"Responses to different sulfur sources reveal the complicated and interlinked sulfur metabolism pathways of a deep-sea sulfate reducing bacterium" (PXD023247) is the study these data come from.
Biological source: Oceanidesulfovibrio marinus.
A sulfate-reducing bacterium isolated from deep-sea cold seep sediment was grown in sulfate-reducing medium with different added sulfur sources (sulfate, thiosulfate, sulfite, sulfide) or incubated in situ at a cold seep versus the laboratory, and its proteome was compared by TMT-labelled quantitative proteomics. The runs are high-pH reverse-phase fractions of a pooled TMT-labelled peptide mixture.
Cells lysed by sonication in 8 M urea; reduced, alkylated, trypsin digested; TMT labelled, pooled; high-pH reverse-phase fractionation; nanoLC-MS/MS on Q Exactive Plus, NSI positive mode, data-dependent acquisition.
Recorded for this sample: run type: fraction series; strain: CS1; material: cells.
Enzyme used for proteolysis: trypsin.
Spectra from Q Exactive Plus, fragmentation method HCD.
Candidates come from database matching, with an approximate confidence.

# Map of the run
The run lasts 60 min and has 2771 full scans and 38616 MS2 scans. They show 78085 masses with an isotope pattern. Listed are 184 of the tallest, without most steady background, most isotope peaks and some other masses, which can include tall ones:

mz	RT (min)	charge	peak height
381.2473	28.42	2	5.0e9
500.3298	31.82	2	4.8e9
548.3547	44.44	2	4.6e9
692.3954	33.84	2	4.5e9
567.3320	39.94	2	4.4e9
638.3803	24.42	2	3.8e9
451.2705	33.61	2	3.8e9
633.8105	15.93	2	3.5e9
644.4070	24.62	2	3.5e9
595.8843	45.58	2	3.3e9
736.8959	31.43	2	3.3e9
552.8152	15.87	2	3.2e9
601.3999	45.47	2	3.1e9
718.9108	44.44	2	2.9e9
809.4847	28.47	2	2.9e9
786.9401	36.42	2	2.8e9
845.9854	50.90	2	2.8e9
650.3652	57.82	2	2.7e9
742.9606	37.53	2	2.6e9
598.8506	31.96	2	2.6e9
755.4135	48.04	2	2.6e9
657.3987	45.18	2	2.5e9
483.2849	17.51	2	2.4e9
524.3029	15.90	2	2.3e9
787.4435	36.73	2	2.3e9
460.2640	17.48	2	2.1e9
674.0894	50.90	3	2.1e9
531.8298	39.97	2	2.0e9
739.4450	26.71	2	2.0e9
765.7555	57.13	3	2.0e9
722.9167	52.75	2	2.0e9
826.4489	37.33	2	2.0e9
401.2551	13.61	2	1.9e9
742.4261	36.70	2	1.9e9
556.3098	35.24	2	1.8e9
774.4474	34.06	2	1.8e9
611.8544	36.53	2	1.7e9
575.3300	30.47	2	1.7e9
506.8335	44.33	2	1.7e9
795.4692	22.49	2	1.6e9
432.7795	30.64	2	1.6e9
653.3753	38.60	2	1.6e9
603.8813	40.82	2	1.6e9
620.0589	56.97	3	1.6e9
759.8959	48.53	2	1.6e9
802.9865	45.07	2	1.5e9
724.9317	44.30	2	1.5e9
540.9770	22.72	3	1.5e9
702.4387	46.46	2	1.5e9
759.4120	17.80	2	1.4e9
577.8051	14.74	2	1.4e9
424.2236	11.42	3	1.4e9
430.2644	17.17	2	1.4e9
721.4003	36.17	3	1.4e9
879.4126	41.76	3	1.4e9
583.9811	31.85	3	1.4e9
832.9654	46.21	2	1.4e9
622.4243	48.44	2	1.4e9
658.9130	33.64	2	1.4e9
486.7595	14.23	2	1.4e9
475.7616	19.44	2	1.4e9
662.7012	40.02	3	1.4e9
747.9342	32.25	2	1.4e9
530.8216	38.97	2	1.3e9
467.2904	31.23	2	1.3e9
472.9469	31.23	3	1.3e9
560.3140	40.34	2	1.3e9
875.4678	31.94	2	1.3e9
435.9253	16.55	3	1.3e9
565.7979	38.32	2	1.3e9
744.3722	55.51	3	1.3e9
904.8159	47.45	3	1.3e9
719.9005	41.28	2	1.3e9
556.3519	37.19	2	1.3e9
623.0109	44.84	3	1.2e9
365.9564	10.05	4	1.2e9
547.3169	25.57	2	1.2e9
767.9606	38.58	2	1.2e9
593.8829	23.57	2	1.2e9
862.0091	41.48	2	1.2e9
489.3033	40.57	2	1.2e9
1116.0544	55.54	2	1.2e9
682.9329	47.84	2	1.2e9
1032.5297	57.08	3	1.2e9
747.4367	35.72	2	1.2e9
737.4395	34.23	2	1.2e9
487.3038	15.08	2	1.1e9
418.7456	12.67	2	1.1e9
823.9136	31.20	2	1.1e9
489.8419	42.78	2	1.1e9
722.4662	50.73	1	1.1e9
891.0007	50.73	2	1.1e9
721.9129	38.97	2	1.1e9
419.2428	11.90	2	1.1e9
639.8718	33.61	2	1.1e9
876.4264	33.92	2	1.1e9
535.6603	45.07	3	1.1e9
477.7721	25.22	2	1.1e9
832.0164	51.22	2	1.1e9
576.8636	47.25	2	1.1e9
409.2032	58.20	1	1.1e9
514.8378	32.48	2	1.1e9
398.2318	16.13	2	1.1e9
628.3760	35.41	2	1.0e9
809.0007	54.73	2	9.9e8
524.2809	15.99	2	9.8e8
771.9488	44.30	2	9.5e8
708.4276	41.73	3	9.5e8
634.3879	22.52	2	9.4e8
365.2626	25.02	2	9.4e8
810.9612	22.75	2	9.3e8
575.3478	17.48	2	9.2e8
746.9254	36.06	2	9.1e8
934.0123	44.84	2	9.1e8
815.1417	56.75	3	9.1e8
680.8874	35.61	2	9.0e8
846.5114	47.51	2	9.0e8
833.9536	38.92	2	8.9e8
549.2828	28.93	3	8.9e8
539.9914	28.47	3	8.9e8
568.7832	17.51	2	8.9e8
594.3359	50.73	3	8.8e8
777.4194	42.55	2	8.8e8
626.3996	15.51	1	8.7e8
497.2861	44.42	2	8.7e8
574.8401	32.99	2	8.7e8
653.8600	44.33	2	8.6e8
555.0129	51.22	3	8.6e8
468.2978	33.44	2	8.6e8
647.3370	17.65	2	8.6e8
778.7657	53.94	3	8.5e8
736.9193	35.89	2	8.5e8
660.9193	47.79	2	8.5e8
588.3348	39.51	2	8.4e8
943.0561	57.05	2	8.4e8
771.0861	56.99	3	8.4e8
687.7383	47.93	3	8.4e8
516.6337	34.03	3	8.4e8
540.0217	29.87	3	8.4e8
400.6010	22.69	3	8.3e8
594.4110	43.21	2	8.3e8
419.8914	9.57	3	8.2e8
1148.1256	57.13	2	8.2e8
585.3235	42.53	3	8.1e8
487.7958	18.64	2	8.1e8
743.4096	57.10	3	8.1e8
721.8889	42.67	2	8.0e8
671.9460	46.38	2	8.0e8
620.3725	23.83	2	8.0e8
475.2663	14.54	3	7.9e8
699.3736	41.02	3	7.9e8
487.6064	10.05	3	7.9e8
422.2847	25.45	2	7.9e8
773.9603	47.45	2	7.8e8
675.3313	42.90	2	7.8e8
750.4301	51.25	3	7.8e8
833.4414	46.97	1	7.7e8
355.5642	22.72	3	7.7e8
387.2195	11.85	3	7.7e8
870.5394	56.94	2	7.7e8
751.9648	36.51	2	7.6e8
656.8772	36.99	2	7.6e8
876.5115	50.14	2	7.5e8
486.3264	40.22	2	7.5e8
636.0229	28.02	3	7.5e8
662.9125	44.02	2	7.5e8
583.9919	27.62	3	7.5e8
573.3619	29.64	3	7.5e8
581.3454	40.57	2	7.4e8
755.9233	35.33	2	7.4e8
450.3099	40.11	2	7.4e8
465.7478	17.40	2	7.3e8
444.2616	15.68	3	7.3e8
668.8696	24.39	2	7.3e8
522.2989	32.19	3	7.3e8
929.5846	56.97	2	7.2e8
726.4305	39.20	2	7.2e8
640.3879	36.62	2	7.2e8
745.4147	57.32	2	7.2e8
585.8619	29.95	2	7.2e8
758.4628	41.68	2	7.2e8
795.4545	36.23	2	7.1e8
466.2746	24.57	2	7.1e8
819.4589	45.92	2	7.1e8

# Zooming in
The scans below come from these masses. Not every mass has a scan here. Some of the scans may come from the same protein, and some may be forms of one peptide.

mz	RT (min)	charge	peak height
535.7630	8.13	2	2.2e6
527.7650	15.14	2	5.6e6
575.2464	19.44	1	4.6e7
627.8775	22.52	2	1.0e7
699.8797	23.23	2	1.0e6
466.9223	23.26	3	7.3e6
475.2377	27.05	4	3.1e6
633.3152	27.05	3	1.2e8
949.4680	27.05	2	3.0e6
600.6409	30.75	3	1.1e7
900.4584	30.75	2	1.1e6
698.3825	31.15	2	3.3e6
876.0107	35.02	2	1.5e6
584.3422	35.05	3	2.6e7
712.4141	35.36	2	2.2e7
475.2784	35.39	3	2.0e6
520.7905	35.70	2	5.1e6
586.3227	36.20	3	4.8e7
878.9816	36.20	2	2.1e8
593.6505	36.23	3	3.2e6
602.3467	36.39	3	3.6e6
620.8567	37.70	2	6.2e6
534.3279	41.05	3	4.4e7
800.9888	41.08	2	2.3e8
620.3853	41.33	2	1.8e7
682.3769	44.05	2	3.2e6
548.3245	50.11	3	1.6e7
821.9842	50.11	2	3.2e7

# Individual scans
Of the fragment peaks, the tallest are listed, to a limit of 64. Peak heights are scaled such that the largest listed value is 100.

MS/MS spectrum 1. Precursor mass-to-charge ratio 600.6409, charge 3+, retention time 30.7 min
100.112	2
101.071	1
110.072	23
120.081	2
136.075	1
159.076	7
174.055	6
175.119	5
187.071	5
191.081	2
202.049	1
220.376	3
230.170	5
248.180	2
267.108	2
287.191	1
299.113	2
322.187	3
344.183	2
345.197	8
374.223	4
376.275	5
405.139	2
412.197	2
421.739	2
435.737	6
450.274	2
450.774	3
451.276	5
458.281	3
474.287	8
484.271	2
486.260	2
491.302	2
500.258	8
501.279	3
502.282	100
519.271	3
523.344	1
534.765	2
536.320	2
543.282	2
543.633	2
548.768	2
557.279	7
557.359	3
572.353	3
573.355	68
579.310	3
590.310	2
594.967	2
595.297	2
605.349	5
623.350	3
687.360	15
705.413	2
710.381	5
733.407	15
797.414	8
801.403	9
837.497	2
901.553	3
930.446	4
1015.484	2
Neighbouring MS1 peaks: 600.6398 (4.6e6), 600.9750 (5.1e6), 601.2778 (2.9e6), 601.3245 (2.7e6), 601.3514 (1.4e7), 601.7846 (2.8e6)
Annotated peaks: 175.119 -> y1; 519.271 -> y4; 590.310 -> y5; 687.360 -> y6; 344.183 -> y6++; 801.403 -> y7; 930.446 -> y8; 345.197 -> b1; 458.281 -> b2; 605.349 -> b3; 733.407 -> b4; 435.737 -> b5++; 500.258 -> b6++; 557.279 -> b7++; 548.768 -> b7-NH3++; 705.413 -> a4; 594.967 -> precursor-NH3+++; 101.071 -> Imm-Q; 110.072 -> Imm-H; 120.081 -> Imm-F; 230.170 -> intact tag; 595.297 -> precursor-NH3+++ 13C
Peptide matches:
#1 [+229.1629]-N[+0.9840]IFQHENPAALC[+57.0215]R, 0.99
Source protein: 2-amino-3,7-dideoxy-D-threo-hept-6-ulosonate synthase (DQK91_05050, A0A6P1ZKA1)

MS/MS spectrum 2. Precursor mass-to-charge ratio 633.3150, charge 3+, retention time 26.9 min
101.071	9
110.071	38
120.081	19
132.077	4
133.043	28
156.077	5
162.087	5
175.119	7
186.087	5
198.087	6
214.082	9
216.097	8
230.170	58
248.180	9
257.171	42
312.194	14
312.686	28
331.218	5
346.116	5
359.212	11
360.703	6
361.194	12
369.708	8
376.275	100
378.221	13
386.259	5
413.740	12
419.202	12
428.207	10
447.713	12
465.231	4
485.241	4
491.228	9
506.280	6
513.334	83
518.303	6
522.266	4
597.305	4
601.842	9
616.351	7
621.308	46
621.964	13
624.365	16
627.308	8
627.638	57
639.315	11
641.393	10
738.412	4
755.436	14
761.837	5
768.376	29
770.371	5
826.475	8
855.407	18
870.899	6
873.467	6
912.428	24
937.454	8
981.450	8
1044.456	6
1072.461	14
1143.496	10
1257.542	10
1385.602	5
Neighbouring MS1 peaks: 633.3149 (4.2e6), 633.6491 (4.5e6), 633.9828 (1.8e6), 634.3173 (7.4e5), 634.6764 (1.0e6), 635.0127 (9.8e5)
Annotated peaks: 376.275 -> y1; 513.334 -> y2; 257.171 -> y2++; 641.393 -> y3; 755.436 -> y4; 378.221 -> y4++; 826.475 -> y5; 413.740 -> y5++; 522.266 -> y7++; 639.315 -> y9++; 770.371 -> y11++; 359.212 -> b1; 506.280 -> b2; 621.308 -> b3; 768.376 -> b4; 855.407 -> b5; 912.428 -> b6; 1072.461 -> b7; 1143.496 -> b8; 1257.542 -> b9; 1385.602 -> b10; 761.837 -> b11++; 624.365 -> y3-NH3; 312.686 -> y3-NH3++; 738.412 -> y4-NH3; 369.708 -> y4-NH3++; 485.241 -> y6-NH3++; 331.218 -> a1; 627.308 -> precursor-H2O+++; 627.638 -> precursor-NH3+++; 186.087 -> AN internal; 346.116 -> C[+57.0215]AN internal; 101.071 -> Imm-Q; 110.071 -> Imm-H; 120.081 -> Imm-F; 133.043 -> Imm-C(cam); 230.170 -> intact tag
Peptide matches:
#1 [+229.1629]-EFDFSGC[+57.0215]ANQHK[+229.1629], 0.99
Source protein: Phosphoenolpyruvate carboxykinase (DQK91_13085, A0A6P1ZIC4)

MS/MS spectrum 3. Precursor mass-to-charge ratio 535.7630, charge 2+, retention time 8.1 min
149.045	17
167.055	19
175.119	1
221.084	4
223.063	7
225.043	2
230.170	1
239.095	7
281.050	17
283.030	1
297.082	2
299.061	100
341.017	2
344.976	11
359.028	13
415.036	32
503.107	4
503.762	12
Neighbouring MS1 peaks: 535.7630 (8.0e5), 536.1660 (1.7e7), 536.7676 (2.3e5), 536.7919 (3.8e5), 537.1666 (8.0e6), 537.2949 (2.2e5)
Annotated peaks: 175.119 -> y1; 503.762 -> precursor-CH4SO++; 230.170 -> intact tag
Peptide matches:
#1 [+229.1629]-TAESM[+15.9949]MR, 0.25
#2 [+229.1629]-TAESMM[+15.9949]R, 0.20
#3 something else, 0.55
The peaks do not settle the modification site.
Source protein: Uncharacterized protein (E8L03_11140, A0ABX6NH35), if the peptide is right

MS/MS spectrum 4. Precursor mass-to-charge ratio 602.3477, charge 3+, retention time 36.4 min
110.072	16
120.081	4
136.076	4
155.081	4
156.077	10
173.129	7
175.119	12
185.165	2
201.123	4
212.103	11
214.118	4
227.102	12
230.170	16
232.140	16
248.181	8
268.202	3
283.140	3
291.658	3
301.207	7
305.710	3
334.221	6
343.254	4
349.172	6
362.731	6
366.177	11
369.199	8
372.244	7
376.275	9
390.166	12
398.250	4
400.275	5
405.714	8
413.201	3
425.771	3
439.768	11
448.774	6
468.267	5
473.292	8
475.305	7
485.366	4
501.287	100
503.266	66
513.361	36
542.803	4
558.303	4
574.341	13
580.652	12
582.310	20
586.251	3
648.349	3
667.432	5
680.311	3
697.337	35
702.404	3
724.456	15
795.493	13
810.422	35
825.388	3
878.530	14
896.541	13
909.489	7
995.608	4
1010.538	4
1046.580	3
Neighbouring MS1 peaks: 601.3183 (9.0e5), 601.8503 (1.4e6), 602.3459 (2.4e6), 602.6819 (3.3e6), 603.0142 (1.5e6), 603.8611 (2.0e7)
Annotated peaks: 175.119 -> y1; 232.140 -> y2; 369.199 -> y3; 468.267 -> y4; 582.310 -> y5; 291.658 -> y5++; 697.337 -> y6; 349.172 -> y6++; 810.422 -> y7; 405.714 -> y7++; 909.489 -> y8; 1010.538 -> y9; 343.254 -> b1; 400.275 -> b2; 513.361 -> b3; 667.432 -> b5; 724.456 -> b6; 795.493 -> b7; 896.541 -> b8; 995.608 -> b9; 680.311 -> y6-NH3; 878.530 -> b8-H2O; 485.366 -> a3; 155.081 -> PG internal; 173.129 -> TV-CO internal; 201.123 -> TV internal; 212.103 -> PGG internal; 214.118 -> NV internal; 283.140 -> PGGA internal; 110.072 -> Imm-H; 230.170 -> intact tag
Peptide matches:
#1 [+229.1629]-LGLPGGATVLDNVHGR, 0.99
Source protein: Phosphoenolpyruvate carboxykinase (DQK91_13085, A0A6P1ZIC4)

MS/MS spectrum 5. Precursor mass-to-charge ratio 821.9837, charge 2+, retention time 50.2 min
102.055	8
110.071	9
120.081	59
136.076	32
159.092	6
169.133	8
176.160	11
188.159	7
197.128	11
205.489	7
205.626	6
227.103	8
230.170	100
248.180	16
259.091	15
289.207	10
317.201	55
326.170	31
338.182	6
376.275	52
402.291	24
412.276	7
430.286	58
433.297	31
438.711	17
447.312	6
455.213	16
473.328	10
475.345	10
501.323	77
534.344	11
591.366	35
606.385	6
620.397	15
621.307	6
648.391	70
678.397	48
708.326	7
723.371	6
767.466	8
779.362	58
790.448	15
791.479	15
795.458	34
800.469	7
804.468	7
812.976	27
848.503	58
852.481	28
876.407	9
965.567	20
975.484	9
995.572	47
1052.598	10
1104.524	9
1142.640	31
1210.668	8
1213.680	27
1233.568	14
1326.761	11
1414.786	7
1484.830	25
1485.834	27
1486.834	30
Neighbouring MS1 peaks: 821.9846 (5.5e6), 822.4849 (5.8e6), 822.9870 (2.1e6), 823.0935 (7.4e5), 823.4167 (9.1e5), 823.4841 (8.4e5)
Annotated peaks: 376.275 -> y1; 433.297 -> y2; 534.344 -> y3; 591.366 -> y4; 678.397 -> y5; 791.479 -> y6; 848.503 -> y7; 995.572 -> y8; 1142.640 -> y9; 1213.680 -> y10; 1326.761 -> y11; 317.201 -> b1; 430.286 -> b2; 501.323 -> b3; 648.391 -> b4; 795.458 -> b5; 852.481 -> b6; 965.567 -> b7; 1052.598 -> b8; 1210.668 -> b10; 412.276 -> b2-H2O; 289.207 -> a1; 402.291 -> a2; 473.328 -> a3; 620.397 -> a4; 767.466 -> a5; 812.976 -> precursor-H2O++; 120.081 -> Imm-F; 230.170 -> intact tag
Peptide matches:
#1 [+229.1629]-SIAFFGLSGTGK[+229.1629], 0.99
Source protein: Phosphoenolpyruvate carboxykinase (DQK91_13085, A0A6P1ZIC4)

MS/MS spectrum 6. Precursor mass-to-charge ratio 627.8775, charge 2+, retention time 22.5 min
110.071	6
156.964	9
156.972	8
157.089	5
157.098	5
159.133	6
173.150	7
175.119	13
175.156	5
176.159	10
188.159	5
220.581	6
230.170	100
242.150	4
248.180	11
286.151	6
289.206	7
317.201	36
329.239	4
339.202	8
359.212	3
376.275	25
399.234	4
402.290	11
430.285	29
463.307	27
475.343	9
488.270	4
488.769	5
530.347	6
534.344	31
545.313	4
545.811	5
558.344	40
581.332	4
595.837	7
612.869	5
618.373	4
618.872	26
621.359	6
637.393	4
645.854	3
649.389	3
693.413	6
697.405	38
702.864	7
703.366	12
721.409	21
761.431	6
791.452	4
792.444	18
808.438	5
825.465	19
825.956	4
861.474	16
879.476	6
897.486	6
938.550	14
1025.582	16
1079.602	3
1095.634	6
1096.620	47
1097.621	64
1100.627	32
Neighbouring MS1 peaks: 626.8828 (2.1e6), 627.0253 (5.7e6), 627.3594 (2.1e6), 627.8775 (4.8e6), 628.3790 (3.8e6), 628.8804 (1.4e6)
Annotated peaks: 376.275 -> y1; 463.307 -> y2; 534.344 -> y3; 697.405 -> y4; 825.465 -> y5; 938.550 -> y6; 317.201 -> b1; 430.285 -> b2; 558.344 -> b3; 721.409 -> b4; 792.444 -> b5; 879.476 -> b6; 808.438 -> y5-NH3; 289.206 -> a1; 402.290 -> a2; 530.347 -> a3; 693.413 -> a4; 618.872 -> precursor-H2O++; 242.150 -> LQ internal; 230.170 -> intact tag
Peptide matches:
#1 [+229.1629]-SLQYASK[+229.1629], 0.99
Source protein: Uncharacterized protein (E8L03_11140, A0ABX6NH35)

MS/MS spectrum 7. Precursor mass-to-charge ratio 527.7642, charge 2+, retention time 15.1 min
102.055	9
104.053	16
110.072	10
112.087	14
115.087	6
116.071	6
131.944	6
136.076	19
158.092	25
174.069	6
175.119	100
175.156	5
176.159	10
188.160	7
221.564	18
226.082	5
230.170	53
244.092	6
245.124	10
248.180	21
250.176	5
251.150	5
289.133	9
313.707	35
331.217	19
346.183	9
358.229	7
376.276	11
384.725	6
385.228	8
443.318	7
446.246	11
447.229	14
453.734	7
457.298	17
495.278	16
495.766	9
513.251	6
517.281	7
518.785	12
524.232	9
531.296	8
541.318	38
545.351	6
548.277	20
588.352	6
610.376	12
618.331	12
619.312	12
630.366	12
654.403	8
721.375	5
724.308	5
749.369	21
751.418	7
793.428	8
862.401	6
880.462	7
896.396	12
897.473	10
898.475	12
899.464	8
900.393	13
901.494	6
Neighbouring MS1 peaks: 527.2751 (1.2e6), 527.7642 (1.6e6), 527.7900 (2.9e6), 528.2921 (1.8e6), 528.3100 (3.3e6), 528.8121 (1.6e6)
Annotated peaks: 175.119 -> y1; 524.232 -> y4; 724.308 -> y6; 331.217 -> b1; 531.296 -> b3; 618.331 -> b4; 749.369 -> b5; 158.092 -> y1-NH3; 289.133 -> y2-NH3; 862.401 -> b6-H2O; 721.375 -> a5; 102.055 -> Imm-E; 104.053 -> Imm-M; 112.087 -> Imm-R-NH3; 230.170 -> intact tag
Peptide matches:
#1 [+229.1629]-TAESMMR, 0.70
#2 something else, 0.30
Source protein: Uncharacterized protein (E8L03_11140, A0ABX6NH35), if the peptide is right
Likely also present: [+229.1629]-TEGIYSR (2+, m/z 527.79): 517.281 -> b3; 630.366 -> b4; 793.428 -> b5; 880.462 -> b6

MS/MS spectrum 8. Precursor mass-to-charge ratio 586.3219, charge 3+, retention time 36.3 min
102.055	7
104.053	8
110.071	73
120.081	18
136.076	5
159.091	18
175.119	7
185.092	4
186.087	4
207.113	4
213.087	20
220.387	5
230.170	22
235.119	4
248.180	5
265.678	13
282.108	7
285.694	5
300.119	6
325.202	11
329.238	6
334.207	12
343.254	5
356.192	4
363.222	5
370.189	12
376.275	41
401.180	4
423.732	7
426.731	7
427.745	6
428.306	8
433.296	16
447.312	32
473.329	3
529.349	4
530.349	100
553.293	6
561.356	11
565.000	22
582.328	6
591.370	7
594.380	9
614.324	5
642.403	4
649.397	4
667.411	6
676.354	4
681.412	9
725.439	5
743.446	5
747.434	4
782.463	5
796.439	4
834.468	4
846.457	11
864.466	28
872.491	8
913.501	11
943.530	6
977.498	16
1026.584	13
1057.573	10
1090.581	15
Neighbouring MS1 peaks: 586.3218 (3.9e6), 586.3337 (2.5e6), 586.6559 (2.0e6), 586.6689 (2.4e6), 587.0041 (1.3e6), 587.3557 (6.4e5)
Annotated peaks: 376.275 -> y1; 447.312 -> y2; 594.380 -> y3; 681.412 -> y4; 796.439 -> y5; 329.238 -> b1; 428.306 -> b2; 591.370 -> b3; 864.466 -> b6; 846.457 -> b6-H2O; 282.108 -> PDS-H2O internal; 300.119 -> PDS internal; 120.081 -> Imm-F; 136.076 -> Imm-Y; 230.170 -> intact tag
Peptide matches:
#1 [+229.1629]-VVYTGDPDSFAK[+229.1629], 0.99
Source protein: 2-amino-3,7-dideoxy-D-threo-hept-6-ulosonate synthase (DQK91_05050, A0A6P1ZKA1)

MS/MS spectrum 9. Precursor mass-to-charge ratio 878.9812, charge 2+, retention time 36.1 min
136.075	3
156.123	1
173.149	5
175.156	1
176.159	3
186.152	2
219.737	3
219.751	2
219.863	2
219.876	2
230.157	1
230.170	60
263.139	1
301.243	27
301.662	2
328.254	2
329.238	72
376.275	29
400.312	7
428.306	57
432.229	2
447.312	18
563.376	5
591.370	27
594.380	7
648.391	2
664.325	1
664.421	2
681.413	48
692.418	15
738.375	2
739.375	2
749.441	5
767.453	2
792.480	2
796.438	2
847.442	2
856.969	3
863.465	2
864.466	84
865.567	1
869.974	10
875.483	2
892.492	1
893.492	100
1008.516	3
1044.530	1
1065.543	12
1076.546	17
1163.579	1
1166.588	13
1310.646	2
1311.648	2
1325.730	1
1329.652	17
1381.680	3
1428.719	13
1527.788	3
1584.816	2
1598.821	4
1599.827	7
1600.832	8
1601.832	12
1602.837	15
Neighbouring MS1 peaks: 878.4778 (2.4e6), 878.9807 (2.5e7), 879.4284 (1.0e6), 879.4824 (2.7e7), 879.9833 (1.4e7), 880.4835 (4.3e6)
The same neutral mass as scan 8, in a different charge state and at about the same time. Recurring here: scan 8's b2, b3, b6, y1, y2, y3, y4 and y5.
Annotated peaks: 376.275 -> y1; 447.312 -> y2; 594.380 -> y3; 681.413 -> y4; 796.438 -> y5; 893.492 -> y6; 1008.516 -> y7; 1065.543 -> y8; 1166.588 -> y9; 1329.652 -> y10; 1428.719 -> y11; 329.238 -> b1; 428.306 -> b2; 591.370 -> b3; 692.418 -> b4; 749.441 -> b5; 864.466 -> b6; 1076.546 -> b8; 1163.579 -> b9; 1310.646 -> b10; 1381.680 -> b11; 875.483 -> y6-H2O; 1311.648 -> y10-H2O; 301.243 -> a1; 400.312 -> a2; 563.376 -> a3; 664.421 -> a4; 869.974 -> precursor-H2O++; 263.139 -> VY internal; 136.075 -> Imm-Y; 230.170 -> intact tag
Peptide matches:
#1 [+229.1629]-VVYTGDPDSFAK[+229.1629], 0.99
Source protein: 2-amino-3,7-dideoxy-D-threo-hept-6-ulosonate synthase (DQK91_05050, A0A6P1ZKA1)

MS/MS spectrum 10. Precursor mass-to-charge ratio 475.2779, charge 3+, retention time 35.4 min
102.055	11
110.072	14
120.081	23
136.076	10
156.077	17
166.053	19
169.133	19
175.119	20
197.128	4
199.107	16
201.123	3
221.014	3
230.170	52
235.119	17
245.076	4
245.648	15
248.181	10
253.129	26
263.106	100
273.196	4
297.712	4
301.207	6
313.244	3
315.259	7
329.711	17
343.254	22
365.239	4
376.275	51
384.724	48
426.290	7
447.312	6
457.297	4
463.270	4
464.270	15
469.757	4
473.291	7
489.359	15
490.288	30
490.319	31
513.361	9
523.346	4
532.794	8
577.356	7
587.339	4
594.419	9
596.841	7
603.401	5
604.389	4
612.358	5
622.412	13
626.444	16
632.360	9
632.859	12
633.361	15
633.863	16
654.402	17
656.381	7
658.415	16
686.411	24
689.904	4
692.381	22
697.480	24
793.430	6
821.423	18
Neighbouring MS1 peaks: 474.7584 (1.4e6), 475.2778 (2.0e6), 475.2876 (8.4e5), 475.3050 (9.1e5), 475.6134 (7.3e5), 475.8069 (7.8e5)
Annotated peaks: 376.275 -> y1; 490.319 -> y2; 603.401 -> y3; 301.207 -> b1; 464.270 -> b2; 577.356 -> b3; 692.381 -> b4; 821.423 -> b5; 473.291 -> y2-NH3; 793.430 -> a5; 102.055 -> Imm-E; 136.076 -> Imm-Y; 230.170 -> intact tag
Peptide matches:
#1 [+229.1629]-AYLDELNK[+229.1629], 0.95
Source protein: Uncharacterized protein (E8L03_11140, A0ABX6NH35)

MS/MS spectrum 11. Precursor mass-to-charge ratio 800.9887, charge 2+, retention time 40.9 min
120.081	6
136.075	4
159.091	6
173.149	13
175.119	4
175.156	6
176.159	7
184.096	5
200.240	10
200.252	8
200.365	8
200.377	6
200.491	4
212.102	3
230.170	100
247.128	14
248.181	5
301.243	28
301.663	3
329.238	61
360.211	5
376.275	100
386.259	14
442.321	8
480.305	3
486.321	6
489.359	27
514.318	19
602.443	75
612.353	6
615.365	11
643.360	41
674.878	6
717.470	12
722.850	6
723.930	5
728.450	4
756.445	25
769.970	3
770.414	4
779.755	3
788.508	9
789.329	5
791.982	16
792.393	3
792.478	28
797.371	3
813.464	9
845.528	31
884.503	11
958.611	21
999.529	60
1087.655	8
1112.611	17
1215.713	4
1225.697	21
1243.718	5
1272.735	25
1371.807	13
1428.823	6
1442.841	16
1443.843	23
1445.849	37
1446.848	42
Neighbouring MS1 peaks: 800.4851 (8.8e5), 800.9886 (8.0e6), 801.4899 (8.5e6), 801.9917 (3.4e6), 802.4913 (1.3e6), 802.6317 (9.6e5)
Annotated peaks: 376.275 -> y1; 489.359 -> y2; 602.443 -> y3; 717.470 -> y4; 788.508 -> y5; 845.528 -> y6; 958.611 -> y7; 1087.655 -> y8; 1215.713 -> y9; 1272.735 -> y10; 329.238 -> b1; 386.259 -> b2; 514.318 -> b3; 643.360 -> b4; 756.445 -> b5; 813.464 -> b6; 884.503 -> b7; 999.529 -> b8; 1112.611 -> b9; 1225.697 -> b10; 301.243 -> a1; 486.321 -> a3; 615.365 -> a4; 728.450 -> a5; 791.982 -> precursor-H2O++; 792.478 -> precursor-NH3++; 230.170 -> intact tag
Peptide matches:
#1 [+229.1629]-VGQELGADIIK[+229.1629], 0.99
Source protein: 2-amino-3,7-dideoxy-D-threo-hept-6-ulosonate synthase (DQK91_05050, A0A6P1ZKA1)

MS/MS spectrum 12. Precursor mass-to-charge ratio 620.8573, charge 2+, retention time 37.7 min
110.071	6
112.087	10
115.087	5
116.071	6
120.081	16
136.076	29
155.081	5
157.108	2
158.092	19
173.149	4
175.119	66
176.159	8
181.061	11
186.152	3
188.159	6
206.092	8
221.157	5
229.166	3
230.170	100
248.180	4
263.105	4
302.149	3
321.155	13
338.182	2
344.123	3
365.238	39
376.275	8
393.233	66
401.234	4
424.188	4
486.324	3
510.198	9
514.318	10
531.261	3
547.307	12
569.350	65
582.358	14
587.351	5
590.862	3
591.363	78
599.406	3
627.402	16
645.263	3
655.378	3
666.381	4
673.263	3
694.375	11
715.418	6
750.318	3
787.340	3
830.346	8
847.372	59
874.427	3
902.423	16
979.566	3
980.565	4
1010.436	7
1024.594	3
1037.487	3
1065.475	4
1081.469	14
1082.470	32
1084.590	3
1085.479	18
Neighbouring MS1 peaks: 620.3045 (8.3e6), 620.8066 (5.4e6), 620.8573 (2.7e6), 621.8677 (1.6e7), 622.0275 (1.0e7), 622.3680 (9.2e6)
Annotated peaks: none
Peptide matches: none found

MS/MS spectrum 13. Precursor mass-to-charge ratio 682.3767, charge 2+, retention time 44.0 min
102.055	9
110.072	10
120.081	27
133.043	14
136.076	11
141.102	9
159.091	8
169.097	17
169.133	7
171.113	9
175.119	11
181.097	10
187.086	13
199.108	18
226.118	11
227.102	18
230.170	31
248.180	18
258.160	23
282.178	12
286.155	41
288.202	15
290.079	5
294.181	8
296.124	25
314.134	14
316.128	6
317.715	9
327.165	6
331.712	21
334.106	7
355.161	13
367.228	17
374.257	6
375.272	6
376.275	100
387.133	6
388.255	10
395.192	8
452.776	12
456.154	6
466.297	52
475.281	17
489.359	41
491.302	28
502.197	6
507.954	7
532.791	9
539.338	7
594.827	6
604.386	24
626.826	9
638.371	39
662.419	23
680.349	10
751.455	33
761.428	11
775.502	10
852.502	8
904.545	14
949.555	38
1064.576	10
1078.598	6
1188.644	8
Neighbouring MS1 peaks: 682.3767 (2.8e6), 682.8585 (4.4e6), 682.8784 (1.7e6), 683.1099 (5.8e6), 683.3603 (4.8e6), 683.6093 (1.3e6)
Annotated peaks: 376.275 -> y1; 491.302 -> y2; 638.371 -> y3; 751.455 -> y4; 852.502 -> y5; 949.555 -> y6; 475.281 -> y6++; 1078.598 -> y7; 286.155 -> b2; 367.228 -> y4-H2O++; 258.160 -> a2; 102.055 -> Imm-E; 120.081 -> Imm-F; 159.091 -> Imm-W; 230.170 -> intact tag
Peptide matches:
#1 VWEPTLFDK[+229.1629], 0.99
Source protein: Phosphoenolpyruvate carboxykinase (DQK91_13085, A0A6P1ZIC4)

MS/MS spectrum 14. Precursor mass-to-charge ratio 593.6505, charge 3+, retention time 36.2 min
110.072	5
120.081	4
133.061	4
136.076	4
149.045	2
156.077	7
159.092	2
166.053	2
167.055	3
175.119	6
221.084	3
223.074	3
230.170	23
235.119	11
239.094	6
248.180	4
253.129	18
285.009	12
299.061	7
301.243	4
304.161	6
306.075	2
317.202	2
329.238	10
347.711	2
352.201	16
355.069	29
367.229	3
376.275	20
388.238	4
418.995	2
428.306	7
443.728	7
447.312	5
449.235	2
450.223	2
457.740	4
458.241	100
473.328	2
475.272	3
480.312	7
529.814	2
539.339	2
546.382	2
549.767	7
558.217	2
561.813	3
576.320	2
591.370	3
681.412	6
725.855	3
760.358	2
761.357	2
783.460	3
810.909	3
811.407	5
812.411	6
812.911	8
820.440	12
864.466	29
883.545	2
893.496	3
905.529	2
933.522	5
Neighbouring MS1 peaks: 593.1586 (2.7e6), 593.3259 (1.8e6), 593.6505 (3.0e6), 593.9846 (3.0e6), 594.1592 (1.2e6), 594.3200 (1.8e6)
Relative to scan 9, this peptide measures about 21.98 Da heavier. The peaks in common include scan 9's b1, b2, b3, b6, y1, y2 and y4.
Annotated peaks: 376.275 -> y1; 447.312 -> y2; 681.412 -> y4; 458.241 -> y6++; 725.855 -> y11++; 329.238 -> b1; 428.306 -> b2; 591.370 -> b3; 864.466 -> b6; 449.235 -> y6-H2O++; 301.243 -> a1; 120.081 -> Imm-F; 136.076 -> Imm-Y; 230.170 -> intact tag
Peptide matches:
#1 [+229.1629]-VVYTGDPDSFAK[+229.1629] and a sodium ion in place of a proton (+21.982 Da), position not fixed by the fragments, 0.90
Source protein: 2-amino-3,7-dideoxy-D-threo-hept-6-ulosonate synthase (DQK91_05050, A0A6P1ZKA1)

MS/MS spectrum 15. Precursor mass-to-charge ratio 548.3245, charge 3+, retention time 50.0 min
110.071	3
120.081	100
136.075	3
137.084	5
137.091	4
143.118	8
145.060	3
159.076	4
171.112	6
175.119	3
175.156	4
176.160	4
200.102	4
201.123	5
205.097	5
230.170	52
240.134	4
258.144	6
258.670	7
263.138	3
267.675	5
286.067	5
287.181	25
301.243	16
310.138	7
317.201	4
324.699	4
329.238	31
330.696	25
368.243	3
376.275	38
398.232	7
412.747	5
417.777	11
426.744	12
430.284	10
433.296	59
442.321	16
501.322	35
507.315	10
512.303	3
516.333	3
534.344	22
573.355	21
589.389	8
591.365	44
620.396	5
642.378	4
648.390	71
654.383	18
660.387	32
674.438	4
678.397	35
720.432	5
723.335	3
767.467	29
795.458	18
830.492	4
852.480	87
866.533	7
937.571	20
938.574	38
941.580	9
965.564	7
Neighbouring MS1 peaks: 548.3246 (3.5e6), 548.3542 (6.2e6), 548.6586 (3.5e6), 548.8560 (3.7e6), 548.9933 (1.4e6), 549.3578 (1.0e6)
Same neutral mass as scan 5, at another charge and at about the same time. The peaks in common include that scan's b5, b6, b7, y1, y2, y3, y4 and y5.
Annotated peaks: 376.275 -> y1; 433.296 -> y2; 534.344 -> y3; 267.675 -> y3++; 591.365 -> y4; 678.397 -> y5; 317.201 -> b1; 430.284 -> b2; 501.322 -> b3; 648.390 -> b4; 795.458 -> b5; 852.480 -> b6; 965.564 -> b7; 516.333 -> y3-H2O; 258.670 -> y3-H2O++; 573.355 -> y4-H2O; 287.181 -> y4-H2O++; 660.387 -> y5-H2O; 330.696 -> y5-H2O++; 830.492 -> y7-H2O; 620.396 -> a4; 767.467 -> a5; 937.571 -> a7; 143.118 -> GL-CO internal; 145.060 -> SG internal; 159.076 -> GT internal; 171.112 -> GL internal; 201.123 -> LS internal; 205.097 -> FG internal; 240.134 -> GLS-H2O internal; 258.144 -> GLS internal; 120.081 -> Imm-F; 230.170 -> intact tag
Peptide matches:
#1 [+229.1629]-SIAFFGLSGTGK[+229.1629], 0.99
Source protein: Phosphoenolpyruvate carboxykinase (DQK91_13085, A0A6P1ZIC4)

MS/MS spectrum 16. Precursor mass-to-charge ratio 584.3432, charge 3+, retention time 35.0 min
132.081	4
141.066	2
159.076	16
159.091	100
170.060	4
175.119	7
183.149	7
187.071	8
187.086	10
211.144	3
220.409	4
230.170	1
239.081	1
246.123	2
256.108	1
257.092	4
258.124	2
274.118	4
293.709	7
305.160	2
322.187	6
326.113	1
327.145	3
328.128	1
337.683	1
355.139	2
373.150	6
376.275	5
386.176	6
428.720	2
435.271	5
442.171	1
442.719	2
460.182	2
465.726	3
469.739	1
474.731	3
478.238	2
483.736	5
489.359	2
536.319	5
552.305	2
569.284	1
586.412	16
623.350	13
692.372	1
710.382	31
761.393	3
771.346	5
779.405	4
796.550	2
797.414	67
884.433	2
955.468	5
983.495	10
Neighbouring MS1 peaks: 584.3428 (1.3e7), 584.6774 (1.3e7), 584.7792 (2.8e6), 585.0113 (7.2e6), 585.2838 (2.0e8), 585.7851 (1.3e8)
Annotated peaks: 376.275 -> y1; 489.359 -> y2; 586.412 -> y3; 293.709 -> y3++; 796.550 -> y5; 569.284 -> b3; 771.346 -> b5; 386.176 -> b5++; 884.433 -> b6; 442.719 -> b6++; 955.468 -> b7; 478.238 -> b7++; 230.170 -> intact tag
Peptide matches:
#1 [+229.1629]-HSDSDLAPIPLK[+229.1629], 0.90
Source protein: Phosphoenolpyruvate carboxykinase (DQK91_13085, A0A6P1ZIC4)

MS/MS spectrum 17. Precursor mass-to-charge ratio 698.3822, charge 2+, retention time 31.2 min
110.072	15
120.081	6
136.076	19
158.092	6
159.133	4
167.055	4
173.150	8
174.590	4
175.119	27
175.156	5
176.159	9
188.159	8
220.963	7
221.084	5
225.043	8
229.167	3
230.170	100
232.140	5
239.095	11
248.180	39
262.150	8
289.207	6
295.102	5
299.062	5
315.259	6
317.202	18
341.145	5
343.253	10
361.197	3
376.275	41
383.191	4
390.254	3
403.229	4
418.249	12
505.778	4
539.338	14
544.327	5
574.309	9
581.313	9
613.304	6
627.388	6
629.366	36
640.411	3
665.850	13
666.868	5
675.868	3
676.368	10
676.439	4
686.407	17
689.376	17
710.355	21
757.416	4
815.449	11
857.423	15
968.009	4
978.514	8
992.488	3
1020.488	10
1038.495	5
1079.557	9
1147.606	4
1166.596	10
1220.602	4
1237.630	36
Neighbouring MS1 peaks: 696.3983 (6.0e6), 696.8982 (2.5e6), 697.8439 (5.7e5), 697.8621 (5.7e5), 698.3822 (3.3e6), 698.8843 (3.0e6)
Annotated peaks: 376.275 -> y1; 539.338 -> y2; 686.407 -> y3; 815.449 -> y4; 978.514 -> y5; 1079.557 -> y6; 317.202 -> b1; 418.249 -> b2; 581.313 -> b3; 710.355 -> b4; 857.423 -> b5; 1020.488 -> b6; 289.207 -> a1; 390.254 -> a2; 992.488 -> a6; 689.376 -> precursor-H2O++; 120.081 -> Imm-F; 136.076 -> Imm-Y; 230.170 -> intact tag
Peptide matches:
#1 [+229.1629]-STYEFYK[+229.1629], 0.99
Source protein: Phosphoenolpyruvate carboxykinase (DQK91_13085, A0A6P1ZIC4)

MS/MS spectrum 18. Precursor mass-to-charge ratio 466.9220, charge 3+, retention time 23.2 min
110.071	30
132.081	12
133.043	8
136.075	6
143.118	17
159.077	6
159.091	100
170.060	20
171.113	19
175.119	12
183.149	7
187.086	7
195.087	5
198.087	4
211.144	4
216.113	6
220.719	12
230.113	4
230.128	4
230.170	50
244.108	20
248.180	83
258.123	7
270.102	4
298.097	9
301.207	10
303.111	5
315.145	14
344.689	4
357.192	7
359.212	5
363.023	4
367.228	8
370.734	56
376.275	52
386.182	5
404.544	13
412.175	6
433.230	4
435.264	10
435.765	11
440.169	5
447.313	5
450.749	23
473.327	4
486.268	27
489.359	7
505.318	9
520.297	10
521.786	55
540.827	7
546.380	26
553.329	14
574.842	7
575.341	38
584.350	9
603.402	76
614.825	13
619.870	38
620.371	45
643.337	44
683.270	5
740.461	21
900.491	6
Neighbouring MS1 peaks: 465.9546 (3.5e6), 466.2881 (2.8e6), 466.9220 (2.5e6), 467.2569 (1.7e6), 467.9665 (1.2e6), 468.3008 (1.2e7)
Annotated peaks: 376.275 -> y1; 489.359 -> y2; 546.380 -> y3; 603.402 -> y4; 740.461 -> y5; 370.734 -> y5++; 900.491 -> y6; 450.749 -> y6++; 486.268 -> y7++; 521.786 -> y8++; 614.825 -> y9++; 643.337 -> y10++; 171.113 -> b2; 357.192 -> b3; 143.118 -> a2; 195.087 -> HG internal; 216.113 -> GW-CO internal; 230.128 -> WA-CO internal; 244.108 -> GW internal; 258.123 -> WA internal; 270.102 -> C[+57.0215]H-CO internal; 298.097 -> C[+57.0215]H internal; 303.111 -> AAC[+57.0215] internal; 315.145 -> GWA internal; 386.182 -> GWAA internal; 440.169 -> AAC[+57.0215]H internal; 110.071 -> Imm-H; 133.043 -> Imm-C(cam); 159.091 -> Imm-W; 230.170 -> intact tag
Peptide matches:
#1 LGWAAC[+57.0215]HGGIK[+229.1629], 0.99
Source protein: Phosphoenolpyruvate carboxykinase (DQK91_13085, A0A6P1ZIC4)

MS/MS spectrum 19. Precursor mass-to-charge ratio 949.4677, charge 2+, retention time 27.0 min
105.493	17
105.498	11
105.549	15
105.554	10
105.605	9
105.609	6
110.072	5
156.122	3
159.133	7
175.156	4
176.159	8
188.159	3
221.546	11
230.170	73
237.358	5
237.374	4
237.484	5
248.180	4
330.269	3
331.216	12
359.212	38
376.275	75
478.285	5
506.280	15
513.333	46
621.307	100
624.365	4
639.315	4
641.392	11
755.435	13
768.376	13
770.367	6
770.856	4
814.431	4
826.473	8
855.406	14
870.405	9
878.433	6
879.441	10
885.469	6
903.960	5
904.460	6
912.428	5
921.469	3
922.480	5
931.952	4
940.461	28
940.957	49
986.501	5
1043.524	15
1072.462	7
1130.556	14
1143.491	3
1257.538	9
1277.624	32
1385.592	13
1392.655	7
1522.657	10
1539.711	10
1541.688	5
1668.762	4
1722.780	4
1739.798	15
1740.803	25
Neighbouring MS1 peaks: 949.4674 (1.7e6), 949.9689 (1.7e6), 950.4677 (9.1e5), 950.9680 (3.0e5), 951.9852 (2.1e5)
Same neutral mass as scan 2, in a different charge state and at about the same time. Shared peaks include that scan's b10, y1, y2, y3, y4, y5, y9++ and y11++.
Annotated peaks: 376.275 -> y1; 513.333 -> y2; 641.392 -> y3; 755.435 -> y4; 826.473 -> y5; 986.501 -> y6; 1043.524 -> y7; 1130.556 -> y8; 1277.624 -> y9; 639.315 -> y9++; 1392.655 -> y10; 1539.711 -> y11; 770.367 -> y11++; 359.212 -> b1; 506.280 -> b2; 621.307 -> b3; 768.376 -> b4; 855.406 -> b5; 912.428 -> b6; 1072.462 -> b7; 1143.491 -> b8; 1257.538 -> b9; 1385.592 -> b10; 1522.657 -> b11; 624.365 -> y3-NH3; 331.216 -> a1; 478.285 -> a2; 940.461 -> precursor-H2O++; 940.957 -> precursor-NH3++; 110.072 -> Imm-H; 230.170 -> intact tag
Peptide matches:
#1 [+229.1629]-EFDFSGC[+57.0215]ANQHK[+229.1629], 0.99
Source protein: Phosphoenolpyruvate carboxykinase (DQK91_13085, A0A6P1ZIC4)

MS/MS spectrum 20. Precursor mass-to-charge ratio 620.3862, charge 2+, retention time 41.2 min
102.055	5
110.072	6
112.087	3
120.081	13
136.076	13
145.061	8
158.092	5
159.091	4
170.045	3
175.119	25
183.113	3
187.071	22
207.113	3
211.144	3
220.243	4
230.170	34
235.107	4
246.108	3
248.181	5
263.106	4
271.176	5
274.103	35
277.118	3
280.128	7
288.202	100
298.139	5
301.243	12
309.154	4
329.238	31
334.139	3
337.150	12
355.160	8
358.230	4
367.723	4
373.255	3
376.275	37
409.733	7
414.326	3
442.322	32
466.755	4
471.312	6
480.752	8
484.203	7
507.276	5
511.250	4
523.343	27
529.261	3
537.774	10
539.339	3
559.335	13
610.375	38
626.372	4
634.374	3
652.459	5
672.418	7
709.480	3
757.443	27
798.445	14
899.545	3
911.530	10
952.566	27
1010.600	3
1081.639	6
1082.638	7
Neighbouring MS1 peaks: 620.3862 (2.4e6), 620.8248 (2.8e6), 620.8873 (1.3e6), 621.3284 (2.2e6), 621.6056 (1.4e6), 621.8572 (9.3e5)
Annotated peaks: 175.119 -> y1; 288.202 -> y2; 798.445 -> y7; 911.530 -> y8; 329.238 -> b1; 442.322 -> b2; 652.459 -> b4; 709.480 -> b5; 952.566 -> b7; 158.092 -> y1-NH3; 271.176 -> y2-NH3; 301.243 -> a1; 414.326 -> a2; 511.250 -> PLGQD internal; 112.087 -> Imm-R-NH3; 230.170 -> intact tag
Peptide matches:
#1 [+229.1629]-VLPLGQDLR, 0.99
Source protein: Phosphoenolpyruvate carboxykinase (DQK91_13085, A0A6P1ZIC4)

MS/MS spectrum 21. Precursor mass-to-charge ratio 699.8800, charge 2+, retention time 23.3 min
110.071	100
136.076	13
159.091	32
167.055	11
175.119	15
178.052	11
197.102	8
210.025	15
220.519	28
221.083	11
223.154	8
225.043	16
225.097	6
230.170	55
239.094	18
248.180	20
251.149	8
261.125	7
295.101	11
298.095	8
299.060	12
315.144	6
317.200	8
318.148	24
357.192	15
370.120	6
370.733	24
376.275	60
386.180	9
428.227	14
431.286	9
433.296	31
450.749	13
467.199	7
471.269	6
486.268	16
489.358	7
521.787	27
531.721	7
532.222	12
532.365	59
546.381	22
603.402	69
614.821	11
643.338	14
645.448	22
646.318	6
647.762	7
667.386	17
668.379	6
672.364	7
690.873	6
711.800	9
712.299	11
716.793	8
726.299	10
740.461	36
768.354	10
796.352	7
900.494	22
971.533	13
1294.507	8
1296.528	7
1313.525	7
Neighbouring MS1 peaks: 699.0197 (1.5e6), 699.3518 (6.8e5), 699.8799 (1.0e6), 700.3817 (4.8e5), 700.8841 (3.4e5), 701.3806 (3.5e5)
Same neutral mass as scan 18, at another charge and at about the same time. Shared peaks include that scan's y5, y5++, y6, y6++, y7++, y8++, y9++ and y10++.
Annotated peaks: 376.275 -> y1; 489.358 -> y2; 546.381 -> y3; 603.402 -> y4; 740.461 -> y5; 370.733 -> y5++; 900.494 -> y6; 450.749 -> y6++; 971.533 -> y7; 486.268 -> y7++; 521.787 -> y8++; 614.821 -> y9++; 643.338 -> y10++; 357.192 -> b3; 428.227 -> b4; 796.352 -> b7; 690.873 -> precursor-H2O++; 298.095 -> C[+57.0215]H internal; 315.144 -> GWA internal; 386.180 -> GWAA internal; 110.071 -> Imm-H; 159.091 -> Imm-W; 230.170 -> intact tag
Peptide matches:
#1 LGWAAC[+57.0215]HGGIK[+229.1629], 0.99
Source protein: Phosphoenolpyruvate carboxykinase (DQK91_13085, A0A6P1ZIC4)

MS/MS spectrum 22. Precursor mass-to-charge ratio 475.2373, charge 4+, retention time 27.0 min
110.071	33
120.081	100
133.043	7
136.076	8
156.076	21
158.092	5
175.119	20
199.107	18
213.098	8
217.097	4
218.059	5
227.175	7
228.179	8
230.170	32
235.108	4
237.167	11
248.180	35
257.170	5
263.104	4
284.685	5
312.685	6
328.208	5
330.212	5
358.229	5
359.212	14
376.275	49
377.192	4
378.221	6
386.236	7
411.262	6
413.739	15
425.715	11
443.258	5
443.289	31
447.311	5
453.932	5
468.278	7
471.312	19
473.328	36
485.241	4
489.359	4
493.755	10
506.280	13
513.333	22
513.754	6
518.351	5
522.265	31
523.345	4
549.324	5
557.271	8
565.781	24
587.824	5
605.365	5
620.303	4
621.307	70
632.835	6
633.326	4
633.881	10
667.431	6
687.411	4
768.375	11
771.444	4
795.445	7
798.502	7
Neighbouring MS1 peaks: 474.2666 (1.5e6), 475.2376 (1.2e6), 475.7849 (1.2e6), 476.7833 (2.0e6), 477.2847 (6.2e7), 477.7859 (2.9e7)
The same neutral mass as scan 19, at another charge and at about the same time. The peaks in common include scan 19's b1, b2, b3, b4, y1 and y2.
Annotated peaks: 376.275 -> y1; 513.333 -> y2; 257.170 -> y2++; 378.221 -> y4++; 413.739 -> y5++; 493.755 -> y6++; 522.265 -> y7++; 565.781 -> y8++; 359.212 -> b1; 506.280 -> b2; 621.307 -> b3; 768.375 -> b4; 312.685 -> y3-NH3++; 485.241 -> y6-NH3++; 513.754 -> y7-NH3++; 557.271 -> y8-NH3++; 217.097 -> FS-H2O internal; 218.059 -> GC[+57.0215] internal; 235.108 -> FS internal; 263.104 -> FD internal; 110.071 -> Imm-H; 120.081 -> Imm-F; 133.043 -> Imm-C(cam); 230.170 -> intact tag
Peptide matches:
#1 [+229.1629]-EFDFSGC[+57.0215]ANQHK[+229.1629], 0.99
Source protein: Phosphoenolpyruvate carboxykinase (DQK91_13085, A0A6P1ZIC4)

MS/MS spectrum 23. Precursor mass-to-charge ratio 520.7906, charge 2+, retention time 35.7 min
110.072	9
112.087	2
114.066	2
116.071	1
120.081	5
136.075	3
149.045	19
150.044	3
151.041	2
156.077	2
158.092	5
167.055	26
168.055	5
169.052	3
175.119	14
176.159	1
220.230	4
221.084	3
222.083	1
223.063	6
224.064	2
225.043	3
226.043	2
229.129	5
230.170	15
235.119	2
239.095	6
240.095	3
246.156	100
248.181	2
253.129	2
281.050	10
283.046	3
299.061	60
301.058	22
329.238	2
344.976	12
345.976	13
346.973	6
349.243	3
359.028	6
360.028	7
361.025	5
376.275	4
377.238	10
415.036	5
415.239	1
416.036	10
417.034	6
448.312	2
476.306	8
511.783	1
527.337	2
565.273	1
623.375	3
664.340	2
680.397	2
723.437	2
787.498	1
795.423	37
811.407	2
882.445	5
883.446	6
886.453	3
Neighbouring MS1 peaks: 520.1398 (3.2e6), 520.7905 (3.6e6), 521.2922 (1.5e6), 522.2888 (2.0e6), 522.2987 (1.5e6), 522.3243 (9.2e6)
Annotated peaks: 175.119 -> y1; 246.156 -> y2; 565.273 -> y5; 664.340 -> y6; 377.238 -> b1; 476.306 -> b2; 623.375 -> b3; 680.397 -> b4; 795.423 -> b5; 158.092 -> y1-NH3; 229.129 -> y2-NH3; 349.243 -> a1; 448.312 -> a2; 511.783 -> precursor-H2O++; 112.087 -> Imm-R-NH3; 120.081 -> Imm-F; 230.170 -> intact tag
Peptide matches:
#1 [+229.1629]-FVFGDAR, 0.99
Source protein: Spermidine synthase (DQK91_03105, A0A6P1ZK32)

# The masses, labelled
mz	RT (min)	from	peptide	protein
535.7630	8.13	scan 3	[+229.1629]-TAESM[+15.9949]MR (only a guess)	Uncharacterized protein (A0ABX6NH35), if the peptide is right
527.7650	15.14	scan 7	[+229.1629]-TAESMMR (uncertain)	Uncharacterized protein (A0ABX6NH35), if the peptide is right
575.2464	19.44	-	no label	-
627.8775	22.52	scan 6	[+229.1629]-SLQYASK[+229.1629]	Uncharacterized protein (A0ABX6NH35)
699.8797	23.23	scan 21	LGWAAC[+57.0215]HGGIK[+229.1629]	Phosphoenolpyruvate carboxykinase (A0A6P1ZIC4)
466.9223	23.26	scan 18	LGWAAC[+57.0215]HGGIK[+229.1629]	Phosphoenolpyruvate carboxykinase (A0A6P1ZIC4)
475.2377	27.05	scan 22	[+229.1629]-EFDFSGC[+57.0215]ANQHK[+229.1629]	Phosphoenolpyruvate carboxykinase (A0A6P1ZIC4)
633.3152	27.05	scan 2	[+229.1629]-EFDFSGC[+57.0215]ANQHK[+229.1629]	Phosphoenolpyruvate carboxykinase (A0A6P1ZIC4)
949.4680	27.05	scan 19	[+229.1629]-EFDFSGC[+57.0215]ANQHK[+229.1629]	Phosphoenolpyruvate carboxykinase (A0A6P1ZIC4)
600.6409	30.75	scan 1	[+229.1629]-N[+0.9840]IFQHENPAALC[+57.0215]R	2-amino-3,7-dideoxy-D-threo-hept-6-ulosonate synthase (A0A6P1ZKA1)
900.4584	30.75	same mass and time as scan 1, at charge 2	[+229.1629]-N[+0.9840]IFQHENPAALC[+57.0215]R	2-amino-3,7-dideoxy-D-threo-hept-6-ulosonate synthase (A0A6P1ZKA1)
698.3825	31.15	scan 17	[+229.1629]-STYEFYK[+229.1629]	Phosphoenolpyruvate carboxykinase (A0A6P1ZIC4)
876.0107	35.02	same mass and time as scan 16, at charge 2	[+229.1629]-HSDSDLAPIPLK[+229.1629]	Phosphoenolpyruvate carboxykinase (A0A6P1ZIC4)
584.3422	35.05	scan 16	[+229.1629]-HSDSDLAPIPLK[+229.1629]	Phosphoenolpyruvate carboxykinase (A0A6P1ZIC4)
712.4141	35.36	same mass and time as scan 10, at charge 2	[+229.1629]-AYLDELNK[+229.1629]	Uncharacterized protein (A0ABX6NH35)
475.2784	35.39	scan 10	[+229.1629]-AYLDELNK[+229.1629]	Uncharacterized protein (A0ABX6NH35)
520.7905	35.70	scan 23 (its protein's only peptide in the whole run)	[+229.1629]-FVFGDAR	Spermidine synthase (A0A6P1ZK32) (rests on one peptide)
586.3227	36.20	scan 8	[+229.1629]-VVYTGDPDSFAK[+229.1629]	2-amino-3,7-dideoxy-D-threo-hept-6-ulosonate synthase (A0A6P1ZKA1)
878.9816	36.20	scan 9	[+229.1629]-VVYTGDPDSFAK[+229.1629]	2-amino-3,7-dideoxy-D-threo-hept-6-ulosonate synthase (A0A6P1ZKA1)
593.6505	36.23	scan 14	[+229.1629]-VVYTGDPDSFAK[+229.1629] and a sodium ion in place of a proton (+21.982 Da), position not fixed by the fragments	2-amino-3,7-dideoxy-D-threo-hept-6-ulosonate synthase (A0A6P1ZKA1)
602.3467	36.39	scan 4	[+229.1629]-LGLPGGATVLDNVHGR	Phosphoenolpyruvate carboxykinase (A0A6P1ZIC4)
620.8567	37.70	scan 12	no label	-
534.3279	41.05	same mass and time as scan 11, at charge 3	[+229.1629]-VGQELGADIIK[+229.1629]	2-amino-3,7-dideoxy-D-threo-hept-6-ulosonate synthase (A0A6P1ZKA1)
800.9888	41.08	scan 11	[+229.1629]-VGQELGADIIK[+229.1629]	2-amino-3,7-dideoxy-D-threo-hept-6-ulosonate synthase (A0A6P1ZKA1)
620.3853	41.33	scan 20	[+229.1629]-VLPLGQDLR	Phosphoenolpyruvate carboxykinase (A0A6P1ZIC4)
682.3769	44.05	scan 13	VWEPTLFDK[+229.1629]	Phosphoenolpyruvate carboxykinase (A0A6P1ZIC4)
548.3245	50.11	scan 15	[+229.1629]-SIAFFGLSGTGK[+229.1629]	Phosphoenolpyruvate carboxykinase (A0A6P1ZIC4)
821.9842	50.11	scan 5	[+229.1629]-SIAFFGLSGTGK[+229.1629]	Phosphoenolpyruvate carboxykinase (A0A6P1ZIC4)

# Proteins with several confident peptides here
- Scans 1, 8, 9, 11 and 14: 3 peptides of 2-amino-3,7-dideoxy-D-threo-hept-6-ulosonate synthase (DQK91_05050, A0A6P1ZKA1). These scans cover residues 167-189 and 232-244 of its 268 residues.
- Scans 2, 4, 5, 13, 15, 16, 17, 18, 19, 20, 21 and 22: 8 peptides of Phosphoenolpyruvate carboxykinase (DQK91_13085, A0A6P1ZIC4). These scans cover residues 5-11, 66-81, 236-258, 264-275, 313-321, 350-358 and 472-483 of its 576 residues.
- Scans 6 and 10: 2 peptides of Uncharacterized protein (E8L03_11140, A0ABX6NH35). These scans cover residues 172-179 and 276-282 of its 317 residues. Scans 3 and 7 may belong here too.